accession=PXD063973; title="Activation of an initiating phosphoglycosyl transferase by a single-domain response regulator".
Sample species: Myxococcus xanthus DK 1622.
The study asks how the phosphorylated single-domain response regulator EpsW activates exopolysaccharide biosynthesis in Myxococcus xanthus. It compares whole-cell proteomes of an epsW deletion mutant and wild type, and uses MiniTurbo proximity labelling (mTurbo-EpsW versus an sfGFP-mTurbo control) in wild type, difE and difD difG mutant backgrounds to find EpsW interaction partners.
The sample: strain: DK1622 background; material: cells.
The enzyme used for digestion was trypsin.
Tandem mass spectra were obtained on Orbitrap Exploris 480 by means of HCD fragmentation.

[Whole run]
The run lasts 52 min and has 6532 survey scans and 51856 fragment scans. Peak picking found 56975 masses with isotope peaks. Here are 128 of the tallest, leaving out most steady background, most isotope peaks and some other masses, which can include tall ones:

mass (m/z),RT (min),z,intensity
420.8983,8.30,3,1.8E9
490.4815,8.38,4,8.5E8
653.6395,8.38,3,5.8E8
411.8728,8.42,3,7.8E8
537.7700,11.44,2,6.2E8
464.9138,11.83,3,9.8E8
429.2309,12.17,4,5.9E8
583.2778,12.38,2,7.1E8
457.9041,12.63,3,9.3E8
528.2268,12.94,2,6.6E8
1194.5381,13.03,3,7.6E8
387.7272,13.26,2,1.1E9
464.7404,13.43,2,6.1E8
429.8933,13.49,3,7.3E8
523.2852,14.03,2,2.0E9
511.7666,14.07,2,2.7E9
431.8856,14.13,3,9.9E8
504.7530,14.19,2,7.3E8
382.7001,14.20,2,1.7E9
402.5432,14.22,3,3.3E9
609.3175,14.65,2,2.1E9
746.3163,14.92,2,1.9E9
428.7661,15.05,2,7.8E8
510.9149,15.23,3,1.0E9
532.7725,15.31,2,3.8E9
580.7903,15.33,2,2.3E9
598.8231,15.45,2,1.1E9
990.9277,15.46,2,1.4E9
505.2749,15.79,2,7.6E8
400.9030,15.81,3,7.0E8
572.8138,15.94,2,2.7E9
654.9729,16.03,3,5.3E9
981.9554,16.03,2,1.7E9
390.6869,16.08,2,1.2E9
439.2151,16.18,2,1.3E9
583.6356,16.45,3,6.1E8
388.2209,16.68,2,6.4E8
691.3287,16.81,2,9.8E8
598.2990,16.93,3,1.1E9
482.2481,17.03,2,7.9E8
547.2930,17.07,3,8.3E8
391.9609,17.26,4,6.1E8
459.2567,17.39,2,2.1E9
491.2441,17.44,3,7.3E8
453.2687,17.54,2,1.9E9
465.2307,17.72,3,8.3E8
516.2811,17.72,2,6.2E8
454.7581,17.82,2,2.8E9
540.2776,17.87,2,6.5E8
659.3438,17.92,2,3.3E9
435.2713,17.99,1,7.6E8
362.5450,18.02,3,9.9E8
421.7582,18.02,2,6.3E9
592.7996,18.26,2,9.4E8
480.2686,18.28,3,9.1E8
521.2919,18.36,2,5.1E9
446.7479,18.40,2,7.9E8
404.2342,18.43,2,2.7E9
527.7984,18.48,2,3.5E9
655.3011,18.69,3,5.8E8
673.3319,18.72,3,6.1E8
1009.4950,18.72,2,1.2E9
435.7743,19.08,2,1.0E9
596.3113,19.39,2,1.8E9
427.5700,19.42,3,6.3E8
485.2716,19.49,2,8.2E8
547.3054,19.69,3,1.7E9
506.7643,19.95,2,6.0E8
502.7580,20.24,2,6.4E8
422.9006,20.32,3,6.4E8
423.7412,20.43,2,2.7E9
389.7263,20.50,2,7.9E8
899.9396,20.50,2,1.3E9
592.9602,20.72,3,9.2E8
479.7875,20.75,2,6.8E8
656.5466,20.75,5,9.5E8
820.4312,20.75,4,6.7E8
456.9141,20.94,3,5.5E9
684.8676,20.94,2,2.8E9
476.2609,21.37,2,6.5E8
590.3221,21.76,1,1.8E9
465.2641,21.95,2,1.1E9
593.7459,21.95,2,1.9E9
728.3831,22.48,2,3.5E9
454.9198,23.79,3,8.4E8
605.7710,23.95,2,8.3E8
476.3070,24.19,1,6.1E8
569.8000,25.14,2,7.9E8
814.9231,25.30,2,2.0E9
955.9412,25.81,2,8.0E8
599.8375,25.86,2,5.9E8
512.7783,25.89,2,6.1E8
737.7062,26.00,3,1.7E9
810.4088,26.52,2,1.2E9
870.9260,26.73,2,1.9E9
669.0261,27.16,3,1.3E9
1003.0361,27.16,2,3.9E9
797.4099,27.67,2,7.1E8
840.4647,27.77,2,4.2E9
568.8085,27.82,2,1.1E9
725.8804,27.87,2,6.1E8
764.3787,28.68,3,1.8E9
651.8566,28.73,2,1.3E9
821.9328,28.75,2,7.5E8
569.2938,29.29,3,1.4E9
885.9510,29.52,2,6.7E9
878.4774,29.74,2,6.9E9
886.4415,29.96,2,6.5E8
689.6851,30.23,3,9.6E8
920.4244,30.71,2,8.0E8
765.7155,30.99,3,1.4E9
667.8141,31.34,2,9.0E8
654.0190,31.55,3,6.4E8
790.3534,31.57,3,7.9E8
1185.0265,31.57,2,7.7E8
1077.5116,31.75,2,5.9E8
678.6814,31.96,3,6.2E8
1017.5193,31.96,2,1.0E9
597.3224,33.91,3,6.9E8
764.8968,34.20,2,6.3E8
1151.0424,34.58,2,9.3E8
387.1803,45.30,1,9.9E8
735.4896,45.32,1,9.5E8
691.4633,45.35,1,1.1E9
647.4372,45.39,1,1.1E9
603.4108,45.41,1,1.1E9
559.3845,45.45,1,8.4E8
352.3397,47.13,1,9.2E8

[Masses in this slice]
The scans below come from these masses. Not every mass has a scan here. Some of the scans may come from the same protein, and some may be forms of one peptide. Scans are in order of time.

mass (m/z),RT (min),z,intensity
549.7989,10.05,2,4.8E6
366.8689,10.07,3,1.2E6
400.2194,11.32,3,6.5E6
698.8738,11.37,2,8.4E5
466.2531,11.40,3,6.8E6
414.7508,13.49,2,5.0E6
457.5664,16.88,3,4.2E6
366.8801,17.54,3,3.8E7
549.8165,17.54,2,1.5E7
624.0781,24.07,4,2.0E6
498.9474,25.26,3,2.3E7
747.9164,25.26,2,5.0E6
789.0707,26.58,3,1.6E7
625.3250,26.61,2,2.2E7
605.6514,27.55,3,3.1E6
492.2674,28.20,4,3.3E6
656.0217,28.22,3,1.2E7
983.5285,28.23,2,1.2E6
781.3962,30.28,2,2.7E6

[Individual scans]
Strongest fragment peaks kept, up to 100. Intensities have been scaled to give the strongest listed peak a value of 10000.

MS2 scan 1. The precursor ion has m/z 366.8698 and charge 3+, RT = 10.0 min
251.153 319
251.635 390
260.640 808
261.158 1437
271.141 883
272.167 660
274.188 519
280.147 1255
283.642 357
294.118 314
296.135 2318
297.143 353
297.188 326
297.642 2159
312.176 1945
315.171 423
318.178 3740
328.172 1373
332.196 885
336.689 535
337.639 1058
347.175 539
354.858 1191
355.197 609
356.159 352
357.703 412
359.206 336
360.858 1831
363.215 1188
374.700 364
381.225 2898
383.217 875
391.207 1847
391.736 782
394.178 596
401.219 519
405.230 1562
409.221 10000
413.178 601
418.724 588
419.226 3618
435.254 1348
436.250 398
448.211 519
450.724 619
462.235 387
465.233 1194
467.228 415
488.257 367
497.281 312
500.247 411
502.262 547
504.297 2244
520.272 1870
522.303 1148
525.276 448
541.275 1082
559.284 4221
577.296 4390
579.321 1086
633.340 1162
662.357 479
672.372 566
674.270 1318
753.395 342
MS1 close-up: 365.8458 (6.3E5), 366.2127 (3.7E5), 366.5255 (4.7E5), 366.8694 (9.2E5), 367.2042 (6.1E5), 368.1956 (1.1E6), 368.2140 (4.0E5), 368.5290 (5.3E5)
Leading candidate: HTGIIGTTGGGK
Confidence: 99%
Fragment assignments: [(261.158, "y3"), (318.178, "y4"), (419.226, "y5"), (520.272, "y6"), (260.640, "y6++"), (577.296, "y7"), (296.135, "b3"), (409.221, "b4"), (522.303, "b5"), (579.321, "b6"), (391.207, "b8++"), (401.219, "y5-H2O"), (502.262, "y6-H2O"), (251.635, "y6-H2O++"), (559.284, "y7-H2O"), (280.147, "y7-H2O++"), (672.372, "y8-H2O"), (336.689, "y8-H2O++"), (504.297, "b5-H2O"), (662.357, "b7-H2O"), (381.225, "a4"), (360.858, "parent-H2O+++")]
Probably co-isolated: RGNHEVMVR/3 at m/z 366.53, with y2 274.188, b3 328.172, y3 405.230, b4 465.233, y5 633.340

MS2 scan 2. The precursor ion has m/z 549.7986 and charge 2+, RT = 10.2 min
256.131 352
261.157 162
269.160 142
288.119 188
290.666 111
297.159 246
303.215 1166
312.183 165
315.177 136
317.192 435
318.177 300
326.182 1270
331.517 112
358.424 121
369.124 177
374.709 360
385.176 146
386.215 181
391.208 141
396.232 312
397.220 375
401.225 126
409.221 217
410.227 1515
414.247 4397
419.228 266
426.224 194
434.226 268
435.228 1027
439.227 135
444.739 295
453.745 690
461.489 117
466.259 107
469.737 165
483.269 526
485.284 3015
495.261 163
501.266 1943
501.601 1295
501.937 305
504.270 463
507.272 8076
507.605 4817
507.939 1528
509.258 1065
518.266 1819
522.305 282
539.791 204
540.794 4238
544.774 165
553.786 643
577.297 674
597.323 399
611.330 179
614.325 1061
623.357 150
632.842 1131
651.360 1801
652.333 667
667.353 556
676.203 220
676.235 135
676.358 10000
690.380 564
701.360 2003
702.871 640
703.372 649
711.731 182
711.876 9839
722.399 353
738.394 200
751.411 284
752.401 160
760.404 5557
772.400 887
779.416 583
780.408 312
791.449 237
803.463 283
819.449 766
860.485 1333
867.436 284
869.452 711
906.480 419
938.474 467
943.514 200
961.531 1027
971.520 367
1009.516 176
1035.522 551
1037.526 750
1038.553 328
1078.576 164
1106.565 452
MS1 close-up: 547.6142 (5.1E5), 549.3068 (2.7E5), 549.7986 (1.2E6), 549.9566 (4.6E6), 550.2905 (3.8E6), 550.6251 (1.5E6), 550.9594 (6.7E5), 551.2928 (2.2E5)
Same neutral mass as scan 1, at another charge and at about the same time. The peaks in common include that scan's b4, b5, y3, y4, y5 and y7.
Leading candidate: HTGIIGTTGGGK
Confidence: 90%
Fragment assignments: [(261.157, "y3"), (318.177, "y4"), (419.228, "y5"), (577.297, "y7"), (690.380, "y8"), (803.463, "y9"), (860.485, "y10"), (961.531, "y11"), (409.221, "b4"), (522.305, "b5"), (943.514, "y11-H2O"), (439.227, "b10-H2O++"), (540.794, "parent-H2O++")]

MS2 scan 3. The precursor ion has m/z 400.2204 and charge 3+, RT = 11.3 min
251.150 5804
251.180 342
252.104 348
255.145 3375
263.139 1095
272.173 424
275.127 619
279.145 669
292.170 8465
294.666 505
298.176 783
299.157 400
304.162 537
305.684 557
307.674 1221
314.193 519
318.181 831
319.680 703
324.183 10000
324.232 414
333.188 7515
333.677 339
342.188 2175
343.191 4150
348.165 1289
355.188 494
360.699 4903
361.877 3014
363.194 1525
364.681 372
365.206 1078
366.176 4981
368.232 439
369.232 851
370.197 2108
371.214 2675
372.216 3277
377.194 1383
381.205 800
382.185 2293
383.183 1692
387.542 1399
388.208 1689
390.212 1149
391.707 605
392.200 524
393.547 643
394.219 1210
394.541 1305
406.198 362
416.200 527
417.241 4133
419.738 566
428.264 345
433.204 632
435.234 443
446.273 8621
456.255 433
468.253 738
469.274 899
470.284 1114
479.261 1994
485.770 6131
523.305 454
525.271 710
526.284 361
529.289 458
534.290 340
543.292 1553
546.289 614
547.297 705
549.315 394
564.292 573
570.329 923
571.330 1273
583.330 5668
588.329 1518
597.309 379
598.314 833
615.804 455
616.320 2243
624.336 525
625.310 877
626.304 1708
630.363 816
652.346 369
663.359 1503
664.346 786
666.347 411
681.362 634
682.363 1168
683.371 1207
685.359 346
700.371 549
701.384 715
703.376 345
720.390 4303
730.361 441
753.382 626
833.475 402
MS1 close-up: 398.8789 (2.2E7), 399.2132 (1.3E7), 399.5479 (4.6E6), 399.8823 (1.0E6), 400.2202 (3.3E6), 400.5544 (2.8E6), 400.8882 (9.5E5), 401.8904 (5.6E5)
Leading candidate: DLHIHHLTGR
Confidence: 99%
Fragment assignments: [(333.188, "y3"), (446.273, "y4"), (583.330, "y5"), (292.170, "y5++"), (720.390, "y6"), (360.699, "y6++"), (833.475, "y7"), (417.241, "y7++"), (485.770, "y8++"), (324.183, "y8+++"), (361.877, "y9+++"), (366.176, "b3"), (479.261, "b4"), (616.320, "b5"), (753.382, "b6"), (377.194, "b6++"), (428.264, "y4-H2O"), (348.165, "b3-H2O"), (598.314, "b5-H2O"), (588.329, "a5"), (394.219, "parent-H2O+++"), (394.541, "parent-NH3+++"), (251.150, "int LH"), (275.127, "int HH"), (388.208, "int HIH"), (525.271, "int HIHH")]

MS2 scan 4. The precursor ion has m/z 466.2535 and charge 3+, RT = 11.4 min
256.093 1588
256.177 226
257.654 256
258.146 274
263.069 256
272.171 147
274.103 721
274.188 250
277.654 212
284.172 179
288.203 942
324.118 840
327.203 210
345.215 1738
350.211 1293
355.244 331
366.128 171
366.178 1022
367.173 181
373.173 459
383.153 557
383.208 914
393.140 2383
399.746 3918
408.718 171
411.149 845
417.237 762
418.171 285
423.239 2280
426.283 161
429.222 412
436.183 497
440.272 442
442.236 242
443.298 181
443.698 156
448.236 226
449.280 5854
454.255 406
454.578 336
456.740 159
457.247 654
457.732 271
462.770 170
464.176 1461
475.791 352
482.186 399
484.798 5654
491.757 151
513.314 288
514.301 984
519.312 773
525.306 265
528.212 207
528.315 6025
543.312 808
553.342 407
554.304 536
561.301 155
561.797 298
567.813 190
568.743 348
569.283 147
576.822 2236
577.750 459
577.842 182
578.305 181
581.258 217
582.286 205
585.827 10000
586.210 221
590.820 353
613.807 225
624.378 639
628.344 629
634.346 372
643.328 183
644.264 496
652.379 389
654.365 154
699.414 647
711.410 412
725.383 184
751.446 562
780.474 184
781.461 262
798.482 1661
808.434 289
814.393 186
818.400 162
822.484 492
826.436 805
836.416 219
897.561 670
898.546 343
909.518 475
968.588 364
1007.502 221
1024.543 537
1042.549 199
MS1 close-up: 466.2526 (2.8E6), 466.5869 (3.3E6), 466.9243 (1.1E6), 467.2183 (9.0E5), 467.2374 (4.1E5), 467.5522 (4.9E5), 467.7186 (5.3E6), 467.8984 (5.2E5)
Leading candidate: EPDSAVVRPTPTK
Confidence: 99%
Fragment assignments: [(345.215, "y3"), (543.312, "y5"), (699.414, "y6"), (350.211, "y6++"), (798.482, "y7"), (399.746, "y7++"), (897.561, "y8"), (449.280, "y8++"), (968.588, "y9"), (484.798, "y9++"), (528.315, "y10++"), (585.827, "y11++"), (423.239, "y12+++"), (327.203, "y3-H2O"), (525.306, "y5-H2O"), (780.474, "y7-H2O"), (781.461, "y7-NH3"), (440.272, "y8-H2O++"), (475.791, "y9-H2O++"), (519.312, "y10-H2O++"), (576.822, "y11-H2O++"), (324.118, "b3-H2O"), (411.149, "b4-H2O"), (482.186, "b5-H2O"), (581.258, "b6-H2O"), (256.093, "int DSA-H2O"), (256.177, "int VR"), (258.146, "int SAV"), (274.103, "int DSA"), (355.244, "int VVR"), (373.173, "int DSAV"), (426.283, "int AVVR")]

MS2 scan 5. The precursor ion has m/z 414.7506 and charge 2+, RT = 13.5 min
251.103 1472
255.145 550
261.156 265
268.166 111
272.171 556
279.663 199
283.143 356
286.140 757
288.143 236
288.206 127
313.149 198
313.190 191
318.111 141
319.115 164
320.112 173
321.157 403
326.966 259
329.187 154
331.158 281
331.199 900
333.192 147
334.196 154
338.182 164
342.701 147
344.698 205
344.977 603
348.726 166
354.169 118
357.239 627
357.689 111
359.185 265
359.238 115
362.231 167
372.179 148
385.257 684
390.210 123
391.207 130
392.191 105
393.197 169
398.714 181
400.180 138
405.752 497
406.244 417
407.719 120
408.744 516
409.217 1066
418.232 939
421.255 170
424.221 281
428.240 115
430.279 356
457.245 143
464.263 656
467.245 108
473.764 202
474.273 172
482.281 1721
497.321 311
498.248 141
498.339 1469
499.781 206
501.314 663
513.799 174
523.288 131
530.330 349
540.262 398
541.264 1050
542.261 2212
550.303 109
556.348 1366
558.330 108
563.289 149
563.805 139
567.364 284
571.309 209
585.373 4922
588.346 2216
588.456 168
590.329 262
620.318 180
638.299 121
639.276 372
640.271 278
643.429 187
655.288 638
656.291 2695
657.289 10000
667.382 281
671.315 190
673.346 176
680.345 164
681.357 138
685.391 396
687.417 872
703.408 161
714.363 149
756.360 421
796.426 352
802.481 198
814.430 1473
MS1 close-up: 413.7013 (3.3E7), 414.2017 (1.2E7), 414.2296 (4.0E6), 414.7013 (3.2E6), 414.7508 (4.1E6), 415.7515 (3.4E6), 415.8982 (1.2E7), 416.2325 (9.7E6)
Leading candidate: DKSILPR
Confidence: 80%
Fragment assignments: [(272.171, "y2"), (385.257, "y3"), (498.339, "y4"), (585.373, "y5"), (357.239, "y6++"), (331.158, "b3"), (255.145, "y2-NH3"), (567.364, "y5-H2O"), (348.726, "y6-NH3++"), (313.149, "b3-H2O"), (405.752, "parent-H2O++"), (406.244, "parent-NH3++")]
Probably co-isolated: AVDMAYR/2 at m/z 413.20, with b3 286.140, y2 338.182, y3 409.217, y4 540.262, y5 655.288

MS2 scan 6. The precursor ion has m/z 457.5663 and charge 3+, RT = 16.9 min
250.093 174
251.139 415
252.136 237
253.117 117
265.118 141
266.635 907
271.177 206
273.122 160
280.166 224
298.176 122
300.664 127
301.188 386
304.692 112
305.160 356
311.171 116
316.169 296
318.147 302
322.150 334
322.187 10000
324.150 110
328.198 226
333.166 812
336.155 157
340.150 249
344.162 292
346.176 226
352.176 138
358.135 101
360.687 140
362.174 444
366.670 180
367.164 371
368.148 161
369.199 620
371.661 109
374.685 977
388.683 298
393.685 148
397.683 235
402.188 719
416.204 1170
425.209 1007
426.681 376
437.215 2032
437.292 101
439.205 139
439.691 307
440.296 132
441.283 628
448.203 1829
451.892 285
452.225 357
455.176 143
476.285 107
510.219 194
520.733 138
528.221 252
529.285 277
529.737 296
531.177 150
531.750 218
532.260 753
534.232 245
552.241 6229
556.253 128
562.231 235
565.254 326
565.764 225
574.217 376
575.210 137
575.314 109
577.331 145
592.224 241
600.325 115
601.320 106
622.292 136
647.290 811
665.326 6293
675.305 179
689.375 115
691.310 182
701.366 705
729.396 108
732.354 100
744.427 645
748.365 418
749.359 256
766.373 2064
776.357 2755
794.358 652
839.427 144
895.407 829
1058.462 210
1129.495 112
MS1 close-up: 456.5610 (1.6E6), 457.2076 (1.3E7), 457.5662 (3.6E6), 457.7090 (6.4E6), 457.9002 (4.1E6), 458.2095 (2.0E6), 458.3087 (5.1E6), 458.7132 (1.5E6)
Leading candidate: KLAYTFDYHGR
Confidence: 98%
Fragment assignments: [(369.199, "y3"), (532.260, "y4"), (266.635, "y4++"), (647.290, "y5"), (324.150, "y5++"), (794.358, "y6"), (397.683, "y6++"), (895.407, "y7"), (448.203, "y7++"), (1058.462, "y8"), (529.737, "y8++"), (1129.495, "y9"), (565.254, "y9++"), (476.285, "b4"), (577.331, "b5"), (839.427, "b7"), (352.176, "y3-NH3"), (776.357, "y6-H2O"), (388.683, "y6-H2O++"), (439.205, "y7-H2O++"), (439.691, "y7-NH3++"), (520.733, "y8-H2O++"), (556.253, "y9-H2O++"), (280.166, "b5-H2O++"), (451.892, "parent-NH3+++"), (318.147, "int AYT-H2O"), (336.155, "int AYT"), (452.225, "parent-NH3+++ M+1")]

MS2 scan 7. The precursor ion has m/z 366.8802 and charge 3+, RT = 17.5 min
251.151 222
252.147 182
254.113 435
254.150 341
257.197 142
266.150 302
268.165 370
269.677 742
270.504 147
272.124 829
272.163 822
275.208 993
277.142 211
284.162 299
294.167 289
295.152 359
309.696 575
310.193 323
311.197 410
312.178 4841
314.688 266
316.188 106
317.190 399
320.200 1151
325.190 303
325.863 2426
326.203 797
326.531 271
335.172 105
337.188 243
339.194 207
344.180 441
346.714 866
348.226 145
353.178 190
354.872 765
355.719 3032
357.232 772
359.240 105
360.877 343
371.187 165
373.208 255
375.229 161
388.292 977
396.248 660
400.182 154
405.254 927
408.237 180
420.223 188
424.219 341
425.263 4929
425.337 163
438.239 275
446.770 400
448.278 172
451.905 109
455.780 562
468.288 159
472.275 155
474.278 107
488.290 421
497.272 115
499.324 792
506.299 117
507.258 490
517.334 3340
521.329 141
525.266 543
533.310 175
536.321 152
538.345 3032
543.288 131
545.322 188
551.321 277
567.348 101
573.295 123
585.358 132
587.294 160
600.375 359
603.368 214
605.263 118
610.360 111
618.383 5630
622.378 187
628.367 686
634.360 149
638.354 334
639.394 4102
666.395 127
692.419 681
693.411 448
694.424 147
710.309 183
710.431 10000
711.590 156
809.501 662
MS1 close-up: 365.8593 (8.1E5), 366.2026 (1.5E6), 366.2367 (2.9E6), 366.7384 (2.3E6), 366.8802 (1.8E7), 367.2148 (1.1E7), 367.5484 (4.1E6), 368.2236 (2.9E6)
Leading candidate: STTVATLIHR
Confidence: 99%
Fragment assignments: [(312.178, "y2"), (425.263, "y3"), (538.345, "y4"), (269.677, "y4++"), (639.394, "y5"), (320.200, "y5++"), (710.431, "y6"), (355.719, "y6++"), (809.501, "y7"), (405.254, "y7++"), (270.504, "y7+++"), (455.780, "y8++"), (506.299, "y9++"), (294.167, "y2-H2O"), (295.152, "y2-NH3"), (408.237, "y3-NH3"), (311.197, "y5-H2O++"), (692.419, "y6-H2O"), (693.411, "y6-NH3"), (346.714, "y6-H2O++"), (396.248, "y7-H2O++"), (446.770, "y8-H2O++"), (272.124, "b3-H2O"), (360.877, "parent-H2O+++"), (251.151, "int IH"), (254.150, "int TVA-H2O"), (272.163, "int TVA"), (373.208, "int TTVA")]

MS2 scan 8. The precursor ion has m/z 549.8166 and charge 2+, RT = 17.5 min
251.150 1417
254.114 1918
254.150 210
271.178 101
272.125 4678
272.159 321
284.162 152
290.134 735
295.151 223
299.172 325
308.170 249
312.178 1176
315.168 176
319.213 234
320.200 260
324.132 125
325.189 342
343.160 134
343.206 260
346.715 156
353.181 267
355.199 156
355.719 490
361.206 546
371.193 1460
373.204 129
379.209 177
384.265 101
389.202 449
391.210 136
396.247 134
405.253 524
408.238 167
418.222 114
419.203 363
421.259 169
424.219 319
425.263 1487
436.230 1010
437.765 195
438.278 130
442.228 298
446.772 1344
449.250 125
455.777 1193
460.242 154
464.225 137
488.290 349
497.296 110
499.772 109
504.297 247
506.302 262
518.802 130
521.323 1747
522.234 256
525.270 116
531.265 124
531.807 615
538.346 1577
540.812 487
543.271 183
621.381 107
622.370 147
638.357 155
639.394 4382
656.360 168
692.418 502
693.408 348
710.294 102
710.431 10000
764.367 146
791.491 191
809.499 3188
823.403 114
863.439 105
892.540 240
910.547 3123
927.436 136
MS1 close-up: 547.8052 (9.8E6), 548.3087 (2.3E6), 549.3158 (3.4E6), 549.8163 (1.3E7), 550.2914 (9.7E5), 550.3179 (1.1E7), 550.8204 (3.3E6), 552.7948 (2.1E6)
The same neutral mass as scan 7, in a different charge state and at about the same time. Recurring here: scan 7's y5, y5++, y6, y6++, y7, y7++, y8++ and y9++.
Leading candidate: STTVATLIHR
Confidence: 99%
Fragment assignments: [(312.178, "y2"), (425.263, "y3"), (538.346, "y4"), (639.394, "y5"), (320.200, "y5++"), (710.431, "y6"), (355.719, "y6++"), (809.499, "y7"), (405.253, "y7++"), (910.547, "y8"), (455.777, "y8++"), (506.302, "y9++"), (290.134, "b3"), (389.202, "b4"), (460.242, "b5"), (295.151, "y2-NH3"), (408.238, "y3-NH3"), (521.323, "y4-NH3"), (621.381, "y5-H2O"), (622.370, "y5-NH3"), (692.418, "y6-H2O"), (693.408, "y6-NH3"), (346.715, "y6-H2O++"), (791.491, "y7-H2O"), (396.247, "y7-H2O++"), (892.540, "y8-H2O"), (446.772, "y8-H2O++"), (497.296, "y9-H2O++"), (272.125, "b3-H2O"), (371.193, "b4-H2O"), (442.228, "b5-H2O"), (656.360, "b7-H2O"), (361.206, "a4"), (540.812, "parent-H2O++"), (251.150, "int IH"), (254.150, "int TVA-H2O"), (272.159, "int TVA")]

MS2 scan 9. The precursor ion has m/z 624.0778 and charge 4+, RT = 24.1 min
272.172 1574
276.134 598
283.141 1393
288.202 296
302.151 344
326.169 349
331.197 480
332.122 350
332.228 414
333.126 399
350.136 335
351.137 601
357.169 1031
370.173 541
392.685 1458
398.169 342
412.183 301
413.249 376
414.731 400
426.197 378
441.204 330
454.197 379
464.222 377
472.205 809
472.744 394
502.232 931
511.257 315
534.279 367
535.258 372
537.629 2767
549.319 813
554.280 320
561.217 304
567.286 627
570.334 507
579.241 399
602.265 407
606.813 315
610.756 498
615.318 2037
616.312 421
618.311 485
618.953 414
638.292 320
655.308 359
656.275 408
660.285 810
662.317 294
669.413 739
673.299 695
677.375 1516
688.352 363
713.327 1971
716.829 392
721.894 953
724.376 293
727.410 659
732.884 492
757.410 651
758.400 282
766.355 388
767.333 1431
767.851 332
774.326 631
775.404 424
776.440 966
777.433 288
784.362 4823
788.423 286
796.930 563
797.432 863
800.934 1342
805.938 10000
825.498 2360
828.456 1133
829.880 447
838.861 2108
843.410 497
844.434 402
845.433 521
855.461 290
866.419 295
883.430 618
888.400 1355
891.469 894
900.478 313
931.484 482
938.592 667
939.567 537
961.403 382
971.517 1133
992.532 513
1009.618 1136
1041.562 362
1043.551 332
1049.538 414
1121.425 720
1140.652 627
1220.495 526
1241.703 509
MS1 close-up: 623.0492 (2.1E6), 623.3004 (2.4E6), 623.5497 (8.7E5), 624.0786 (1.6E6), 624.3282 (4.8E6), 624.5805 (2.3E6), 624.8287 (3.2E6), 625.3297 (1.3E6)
Leading candidate: GPFAEPNAVPANSTMAIGVVTHGKK
Confidence: 99%
Fragment assignments: [(332.228, "y3"), (570.334, "y5"), (669.413, "y6"), (825.498, "y8"), (413.249, "y8++"), (938.592, "y9"), (1009.618, "y10"), (1140.652, "y11"), (1241.703, "y12"), (721.894, "y14++"), (757.410, "y15++"), (805.938, "y16++"), (537.629, "y16+++"), (855.461, "y17++"), (302.151, "b3"), (502.232, "b5"), (713.327, "b7"), (784.362, "b8"), (883.430, "b9"), (796.930, "y16-H2O++"), (797.432, "y16-NH3++"), (766.355, "b8-H2O"), (767.333, "b8-NH3"), (866.419, "b9-NH3"), (283.141, "int PNA"), (370.173, "int PANS"), (412.183, "int AEPN")]

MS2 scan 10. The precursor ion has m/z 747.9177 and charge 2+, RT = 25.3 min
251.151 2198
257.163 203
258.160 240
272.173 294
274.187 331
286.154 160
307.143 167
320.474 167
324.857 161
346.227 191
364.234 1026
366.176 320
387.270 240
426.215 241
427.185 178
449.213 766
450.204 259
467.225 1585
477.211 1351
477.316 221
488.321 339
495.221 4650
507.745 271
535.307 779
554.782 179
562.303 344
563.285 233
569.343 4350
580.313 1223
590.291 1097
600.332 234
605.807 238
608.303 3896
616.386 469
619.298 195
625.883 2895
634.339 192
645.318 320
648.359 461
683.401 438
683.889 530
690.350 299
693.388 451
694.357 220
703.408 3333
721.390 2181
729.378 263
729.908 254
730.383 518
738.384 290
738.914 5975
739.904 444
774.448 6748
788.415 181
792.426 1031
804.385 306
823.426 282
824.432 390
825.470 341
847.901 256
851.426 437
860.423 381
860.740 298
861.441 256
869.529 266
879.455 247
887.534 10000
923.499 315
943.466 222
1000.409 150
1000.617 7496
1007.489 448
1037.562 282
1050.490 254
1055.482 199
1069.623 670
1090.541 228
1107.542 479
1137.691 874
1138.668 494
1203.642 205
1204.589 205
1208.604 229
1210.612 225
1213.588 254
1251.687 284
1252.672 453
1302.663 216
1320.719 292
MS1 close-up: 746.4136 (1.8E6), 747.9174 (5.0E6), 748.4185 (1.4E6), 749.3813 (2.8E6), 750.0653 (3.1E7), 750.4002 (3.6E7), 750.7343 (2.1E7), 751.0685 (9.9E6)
Leading candidate: EDLHLLASQTLVR
Confidence: 99%
Fragment assignments: [(274.187, "y2"), (387.270, "y3"), (488.321, "y4"), (616.386, "y5"), (703.408, "y6"), (774.448, "y7"), (887.534, "y8"), (1000.617, "y9"), (569.343, "y10++"), (625.883, "y11++"), (683.401, "y12++"), (495.221, "b4"), (608.303, "b5"), (721.390, "b6"), (792.426, "b7"), (879.455, "b8"), (554.782, "b10++"), (1320.719, "b12"), (257.163, "y2-NH3"), (869.529, "y8-H2O"), (477.211, "b4-H2O"), (590.291, "b5-H2O"), (861.441, "b8-H2O"), (1203.642, "b11-H2O"), (467.225, "a4"), (580.313, "a5"), (738.914, "parent-H2O++"), (251.151, "int LH"), (364.234, "int LHL"), (366.176, "int DLH"), (477.316, "int LHLL")]

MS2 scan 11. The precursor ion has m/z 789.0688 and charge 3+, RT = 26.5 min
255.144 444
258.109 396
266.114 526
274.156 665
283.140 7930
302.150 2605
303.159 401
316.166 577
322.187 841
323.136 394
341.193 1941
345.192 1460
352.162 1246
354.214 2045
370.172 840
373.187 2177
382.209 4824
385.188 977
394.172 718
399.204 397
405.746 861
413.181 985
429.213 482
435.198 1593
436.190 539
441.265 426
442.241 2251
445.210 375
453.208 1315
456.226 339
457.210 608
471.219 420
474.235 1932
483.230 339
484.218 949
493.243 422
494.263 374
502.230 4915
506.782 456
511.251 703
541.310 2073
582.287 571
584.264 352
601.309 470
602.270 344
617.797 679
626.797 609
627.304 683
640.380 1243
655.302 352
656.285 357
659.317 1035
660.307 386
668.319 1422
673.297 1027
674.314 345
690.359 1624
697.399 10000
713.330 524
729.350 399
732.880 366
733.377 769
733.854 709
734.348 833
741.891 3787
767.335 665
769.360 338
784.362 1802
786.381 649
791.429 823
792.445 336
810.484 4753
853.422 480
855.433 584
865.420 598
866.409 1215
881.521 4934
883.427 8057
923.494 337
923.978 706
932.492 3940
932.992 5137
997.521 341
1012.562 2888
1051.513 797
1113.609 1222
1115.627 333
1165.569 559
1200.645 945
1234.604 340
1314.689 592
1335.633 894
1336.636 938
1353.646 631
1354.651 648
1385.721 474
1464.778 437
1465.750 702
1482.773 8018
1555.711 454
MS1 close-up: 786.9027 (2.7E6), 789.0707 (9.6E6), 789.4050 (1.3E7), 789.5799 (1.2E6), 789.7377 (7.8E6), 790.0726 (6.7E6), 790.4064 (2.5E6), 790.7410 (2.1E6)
Against scan 9, this peptide measures about 128.10 Da lighter. The peaks in common include scan 9's b3, b5, b7, b8 and b9. Moved by the same mass: scan 9's y5 to 442.241 (y4 here), y6 to 541.310 (y5 here), y8 to 697.399 (y7 here), y9 to 810.484 (y8 here), y10 to 881.521 (y9 here).
Leading candidate: GPFAEPNAVPANSTMAIGVVTHGK
Confidence: 98%
Fragment assignments: [(341.193, "y3"), (442.241, "y4"), (541.310, "y5"), (640.380, "y6"), (697.399, "y7"), (810.484, "y8"), (405.746, "y8++"), (881.521, "y9"), (441.265, "y9++"), (1012.562, "y10"), (506.782, "y10++"), (1113.609, "y11"), (1200.645, "y12"), (1314.689, "y13"), (1385.721, "y14"), (1482.773, "y15"), (741.891, "y15++"), (791.429, "y16++"), (932.492, "y19++"), (302.150, "b3"), (373.187, "b4"), (502.230, "b5"), (713.330, "b7"), (784.362, "b8"), (883.427, "b9"), (1051.513, "b11"), (1165.569, "b12"), (1353.646, "b14"), (1555.711, "b16"), (1465.750, "y15-NH3"), (732.880, "y15-H2O++"), (733.377, "y15-NH3++"), (923.494, "y19-H2O++"), (923.978, "y19-NH3++"), (484.218, "b5-H2O"), (767.335, "b8-NH3"), (865.420, "b9-H2O"), (866.409, "b9-NH3"), (1335.633, "b14-H2O"), (274.156, "a3"), (345.192, "a4"), (474.235, "a5"), (855.433, "a9"), (283.140, "int PNA"), (316.166, "int PFA"), (370.172, "int PANS"), (382.209, "int PNAV"), (445.210, "int PFAE"), (471.219, "int PANST"), (932.992, "y19++ M+1"), (1336.636, "b14-H2O M+1"), (1354.651, "b14 M+1")]

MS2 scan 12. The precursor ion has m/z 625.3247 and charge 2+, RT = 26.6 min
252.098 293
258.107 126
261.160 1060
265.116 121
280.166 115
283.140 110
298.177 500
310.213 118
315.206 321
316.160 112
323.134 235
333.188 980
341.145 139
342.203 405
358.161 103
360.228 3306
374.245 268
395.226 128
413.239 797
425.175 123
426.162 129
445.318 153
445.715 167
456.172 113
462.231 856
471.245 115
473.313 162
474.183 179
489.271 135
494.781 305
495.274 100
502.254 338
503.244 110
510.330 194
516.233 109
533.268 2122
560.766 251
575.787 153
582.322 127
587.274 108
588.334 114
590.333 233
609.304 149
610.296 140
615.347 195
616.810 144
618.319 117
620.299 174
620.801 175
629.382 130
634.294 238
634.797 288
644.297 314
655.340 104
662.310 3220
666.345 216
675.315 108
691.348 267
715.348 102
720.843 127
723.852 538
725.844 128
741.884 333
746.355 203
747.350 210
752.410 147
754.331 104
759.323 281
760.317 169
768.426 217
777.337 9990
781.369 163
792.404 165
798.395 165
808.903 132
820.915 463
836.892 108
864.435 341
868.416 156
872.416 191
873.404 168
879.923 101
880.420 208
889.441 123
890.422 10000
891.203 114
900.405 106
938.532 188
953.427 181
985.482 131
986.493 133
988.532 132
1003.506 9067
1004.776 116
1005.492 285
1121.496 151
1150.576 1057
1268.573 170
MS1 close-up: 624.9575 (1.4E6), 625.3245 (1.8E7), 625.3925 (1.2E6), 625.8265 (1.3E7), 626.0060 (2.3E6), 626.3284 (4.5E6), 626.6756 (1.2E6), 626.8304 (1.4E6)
Leading candidate: VFLLDEAESAR
Confidence: 99%
Fragment assignments: [(333.188, "y3"), (462.231, "y4"), (533.268, "y5"), (662.310, "y6"), (777.337, "y7"), (890.422, "y8"), (445.715, "y8++"), (1003.506, "y9"), (502.254, "y9++"), (1150.576, "y10"), (575.787, "y10++"), (360.228, "b3"), (473.313, "b4"), (588.334, "b5"), (316.160, "y3-NH3"), (644.297, "y6-H2O"), (759.323, "y7-H2O"), (760.317, "y7-NH3"), (872.416, "y8-H2O"), (445.318, "a4"), (616.810, "parent-NH3++"), (261.160, "int FL"), (342.203, "int LLD"), (358.161, "int LDE"), (374.245, "int FLL"), (471.245, "int LLDE"), (489.271, "int FLLD")]

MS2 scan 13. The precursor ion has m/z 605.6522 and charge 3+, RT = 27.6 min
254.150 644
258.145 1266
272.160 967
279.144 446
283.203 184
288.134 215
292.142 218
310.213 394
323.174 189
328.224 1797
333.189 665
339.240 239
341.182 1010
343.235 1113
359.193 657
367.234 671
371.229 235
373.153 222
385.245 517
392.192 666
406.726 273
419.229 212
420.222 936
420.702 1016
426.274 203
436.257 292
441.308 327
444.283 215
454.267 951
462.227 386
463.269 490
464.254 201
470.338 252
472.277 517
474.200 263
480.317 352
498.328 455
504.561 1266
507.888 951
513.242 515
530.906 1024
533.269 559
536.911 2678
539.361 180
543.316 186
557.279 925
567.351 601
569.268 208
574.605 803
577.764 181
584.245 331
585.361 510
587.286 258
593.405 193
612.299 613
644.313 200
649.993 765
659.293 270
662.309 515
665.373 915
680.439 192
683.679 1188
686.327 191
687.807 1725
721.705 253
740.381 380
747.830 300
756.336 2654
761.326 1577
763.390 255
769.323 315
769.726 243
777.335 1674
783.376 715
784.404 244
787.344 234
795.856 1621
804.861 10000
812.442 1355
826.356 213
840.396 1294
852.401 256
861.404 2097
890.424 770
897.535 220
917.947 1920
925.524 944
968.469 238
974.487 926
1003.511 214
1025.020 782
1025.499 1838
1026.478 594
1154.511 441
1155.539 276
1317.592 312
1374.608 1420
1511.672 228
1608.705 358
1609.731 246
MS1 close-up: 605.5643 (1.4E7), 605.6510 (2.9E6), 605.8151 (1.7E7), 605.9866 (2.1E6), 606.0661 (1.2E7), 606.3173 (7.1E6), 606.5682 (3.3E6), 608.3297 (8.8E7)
Against scan 12, the neutral mass is about 565.30 Da heavier. Recurring here: scan 12's y3, y4, y5, y6, y7, y8 and y9. Moved by the same mass: scan 12's b3 to 925.524 (b8 here).
Leading candidate: RPQSPVFLLDEAESAR
Confidence: 90%
Fragment assignments: [(333.189, "y3"), (462.227, "y4"), (533.269, "y5"), (662.309, "y6"), (777.335, "y7"), (890.424, "y8"), (1003.511, "y9"), (665.373, "b6"), (812.442, "b7"), (406.726, "b7++"), (925.524, "b8"), (463.269, "b8++"), (454.267, "b8-H2O++"), (897.535, "a8")]

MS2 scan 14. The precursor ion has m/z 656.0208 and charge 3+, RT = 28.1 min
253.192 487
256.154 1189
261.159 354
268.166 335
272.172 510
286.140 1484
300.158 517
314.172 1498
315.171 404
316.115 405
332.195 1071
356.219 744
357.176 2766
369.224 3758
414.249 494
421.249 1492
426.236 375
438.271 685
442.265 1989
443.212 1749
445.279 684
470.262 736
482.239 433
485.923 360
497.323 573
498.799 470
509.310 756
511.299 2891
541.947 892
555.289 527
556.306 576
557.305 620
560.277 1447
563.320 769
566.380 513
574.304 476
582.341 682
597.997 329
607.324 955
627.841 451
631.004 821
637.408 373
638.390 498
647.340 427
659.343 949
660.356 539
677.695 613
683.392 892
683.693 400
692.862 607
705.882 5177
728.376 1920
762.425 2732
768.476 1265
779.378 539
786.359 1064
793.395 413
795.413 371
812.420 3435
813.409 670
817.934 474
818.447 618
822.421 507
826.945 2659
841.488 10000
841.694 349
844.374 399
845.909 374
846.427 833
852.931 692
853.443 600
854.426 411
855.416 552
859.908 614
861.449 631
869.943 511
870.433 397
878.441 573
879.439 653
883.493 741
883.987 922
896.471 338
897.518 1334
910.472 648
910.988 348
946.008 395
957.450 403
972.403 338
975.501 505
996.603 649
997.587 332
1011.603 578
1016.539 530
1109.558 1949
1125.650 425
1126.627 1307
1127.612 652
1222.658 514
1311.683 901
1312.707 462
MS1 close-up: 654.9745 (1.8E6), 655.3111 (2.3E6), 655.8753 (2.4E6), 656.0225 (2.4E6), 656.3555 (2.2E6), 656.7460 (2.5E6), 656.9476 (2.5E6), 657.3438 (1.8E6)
Leading candidate: AEIEIVGEEVEGTLKPPR
Confidence: 99%
Fragment assignments: [(272.172, "y2"), (369.224, "y3"), (497.323, "y4"), (768.476, "y7"), (897.518, "y8"), (996.603, "y9"), (498.799, "y9++"), (563.320, "y10++"), (627.841, "y11++"), (1311.683, "y12"), (705.882, "y13++"), (762.425, "y14++"), (826.945, "y15++"), (883.493, "y16++"), (314.172, "b3"), (443.212, "b4"), (556.306, "b5"), (896.471, "b17++"), (647.340, "y12-H2O++"), (817.934, "y15-H2O++"), (818.447, "y15-NH3++"), (286.140, "int VGE"), (316.115, "int GEE"), (356.219, "int IEI")]
Probably co-isolated: ALDGLPTQVLAGR/2 at m/z 655.87, with b3 300.158, b4 357.176, b5 470.262, y8 841.488, y10 1011.603, y11 1126.627

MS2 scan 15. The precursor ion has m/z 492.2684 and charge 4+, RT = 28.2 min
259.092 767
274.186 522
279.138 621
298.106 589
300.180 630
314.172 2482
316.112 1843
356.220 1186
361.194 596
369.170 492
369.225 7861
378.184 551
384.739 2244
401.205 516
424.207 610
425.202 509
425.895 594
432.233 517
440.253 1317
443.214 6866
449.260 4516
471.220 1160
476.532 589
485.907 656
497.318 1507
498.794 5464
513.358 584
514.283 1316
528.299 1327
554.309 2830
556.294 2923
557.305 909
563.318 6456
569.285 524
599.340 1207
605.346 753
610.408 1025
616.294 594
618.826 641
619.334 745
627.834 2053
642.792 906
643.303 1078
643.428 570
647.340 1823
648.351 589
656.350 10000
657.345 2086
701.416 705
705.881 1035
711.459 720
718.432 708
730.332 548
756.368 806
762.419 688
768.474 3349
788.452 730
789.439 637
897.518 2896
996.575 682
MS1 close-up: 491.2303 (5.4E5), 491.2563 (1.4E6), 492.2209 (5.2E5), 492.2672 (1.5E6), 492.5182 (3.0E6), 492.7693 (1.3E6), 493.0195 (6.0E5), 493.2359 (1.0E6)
The same neutral mass as scan 14, at another charge and at about the same time. Recurring here: that scan's y4, y7, y8, y9++, y10++, y11++, y13++ and y14++.
Leading candidate: AEIEIVGEEVEGTLKPPR
Confidence: 99%
Fragment assignments: [(369.225, "y3"), (497.318, "y4"), (610.408, "y5"), (711.459, "y6"), (768.474, "y7"), (384.739, "y7++"), (897.518, "y8"), (449.260, "y8++"), (996.575, "y9"), (498.794, "y9++"), (563.318, "y10++"), (627.834, "y11++"), (656.350, "y12++"), (705.881, "y13++"), (762.419, "y14++"), (314.172, "b3"), (443.214, "b4"), (556.294, "b5"), (440.253, "y8-H2O++"), (554.309, "y10-H2O++"), (618.826, "y11-H2O++"), (619.334, "y11-NH3++"), (647.340, "y12-H2O++"), (425.202, "b4-H2O"), (528.299, "a5"), (259.092, "int EE"), (316.112, "int GEE"), (356.220, "int IEI"), (401.205, "int EGTL")]

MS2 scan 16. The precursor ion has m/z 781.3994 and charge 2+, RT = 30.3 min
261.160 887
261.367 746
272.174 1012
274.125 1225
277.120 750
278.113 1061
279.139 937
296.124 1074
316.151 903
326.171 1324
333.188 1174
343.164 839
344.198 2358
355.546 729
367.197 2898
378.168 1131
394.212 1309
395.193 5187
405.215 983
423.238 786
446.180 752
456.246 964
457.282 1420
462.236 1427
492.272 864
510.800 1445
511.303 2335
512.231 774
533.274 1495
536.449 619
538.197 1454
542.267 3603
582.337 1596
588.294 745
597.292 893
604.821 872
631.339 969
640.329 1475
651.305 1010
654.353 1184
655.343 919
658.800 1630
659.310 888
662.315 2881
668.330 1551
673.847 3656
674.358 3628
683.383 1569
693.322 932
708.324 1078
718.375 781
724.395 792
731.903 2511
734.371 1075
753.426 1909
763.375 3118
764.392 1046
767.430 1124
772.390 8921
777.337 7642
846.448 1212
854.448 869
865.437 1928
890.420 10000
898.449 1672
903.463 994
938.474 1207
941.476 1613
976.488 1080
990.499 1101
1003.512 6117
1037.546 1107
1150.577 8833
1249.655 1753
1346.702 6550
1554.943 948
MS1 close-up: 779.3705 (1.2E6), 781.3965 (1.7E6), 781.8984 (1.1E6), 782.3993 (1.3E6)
Relative to scan 13, this peptide measures about 253.15 Da lighter. The peaks in common include scan 13's y3, y4, y5, y6, y7, y8 and y9.
Leading candidate: QSPVFLLDEAESAR
Confidence: 99%
Fragment assignments: [(333.188, "y3"), (462.236, "y4"), (533.274, "y5"), (662.315, "y6"), (777.337, "y7"), (890.420, "y8"), (1003.512, "y9"), (1150.577, "y10"), (1249.655, "y11"), (1346.702, "y12"), (673.847, "y12++"), (296.124, "b3-NH3"), (394.212, "b4-H2O"), (395.193, "b4-NH3"), (542.267, "b5-NH3"), (654.353, "b6-H2O"), (655.343, "b6-NH3"), (772.390, "parent-H2O++"), (261.160, "int FL"), (344.198, "int PVF"), (457.282, "int PVFL")]

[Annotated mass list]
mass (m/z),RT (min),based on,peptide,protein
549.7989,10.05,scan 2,HTGIIGTTGGGK,Helicase HerA central domain-containing protein (Q1D3R6)
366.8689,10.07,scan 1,HTGIIGTTGGGK,Helicase HerA central domain-containing protein (Q1D3R6)
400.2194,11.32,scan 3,DLHIHHLTGR,Helicase HerA central domain-containing protein (Q1D3R6)
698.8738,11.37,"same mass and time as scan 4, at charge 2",EPDSAVVRPTPTK,Helicase HerA central domain-containing protein (Q1D3R6)
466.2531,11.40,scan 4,EPDSAVVRPTPTK,Helicase HerA central domain-containing protein (Q1D3R6)
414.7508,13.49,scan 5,DKSILPR (uncertain),"Helicase HerA central domain-containing protein (Q1D3R6), if the peptide is right"
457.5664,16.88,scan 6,KLAYTFDYHGR,Helicase HerA central domain-containing protein (Q1D3R6)
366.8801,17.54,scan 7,STTVATLIHR,Helicase HerA central domain-containing protein (Q1D3R6)
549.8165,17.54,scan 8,STTVATLIHR,Helicase HerA central domain-containing protein (Q1D3R6)
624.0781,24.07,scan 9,GPFAEPNAVPANSTMAIGVVTHGKK,Helicase HerA central domain-containing protein (Q1D3R6)
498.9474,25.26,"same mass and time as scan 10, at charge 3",EDLHLLASQTLVR,Helicase HerA central domain-containing protein (Q1D3R6)
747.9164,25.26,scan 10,EDLHLLASQTLVR,Helicase HerA central domain-containing protein (Q1D3R6)
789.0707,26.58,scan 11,GPFAEPNAVPANSTMAIGVVTHGK,Helicase HerA central domain-containing protein (Q1D3R6)
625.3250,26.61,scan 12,VFLLDEAESAR,Helicase HerA central domain-containing protein (Q1D3R6)
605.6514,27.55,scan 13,RPQSPVFLLDEAESAR,Helicase HerA central domain-containing protein (Q1D3R6)
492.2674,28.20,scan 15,AEIEIVGEEVEGTLKPPR,Helicase HerA central domain-containing protein (Q1D3R6)
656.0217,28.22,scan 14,AEIEIVGEEVEGTLKPPR,Helicase HerA central domain-containing protein (Q1D3R6)
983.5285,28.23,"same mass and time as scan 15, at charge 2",AEIEIVGEEVEGTLKPPR,Helicase HerA central domain-containing protein (Q1D3R6)
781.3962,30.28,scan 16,QSPVFLLDEAESAR,Helicase HerA central domain-containing protein (Q1D3R6)

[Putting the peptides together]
- Scans 1, 2, 3, 4, 6, 7, 8, 9, 10, 11, 12, 13, 14, 15 and 16: 12 peptides of Helicase HerA central domain-containing protein (MXAN_4539, Q1D3R6). These scans cover residues 112-124, 172-184, 201-253, 257-272, 306-327 and 372-381 of its 753 residues. Scan 5 may belong here too.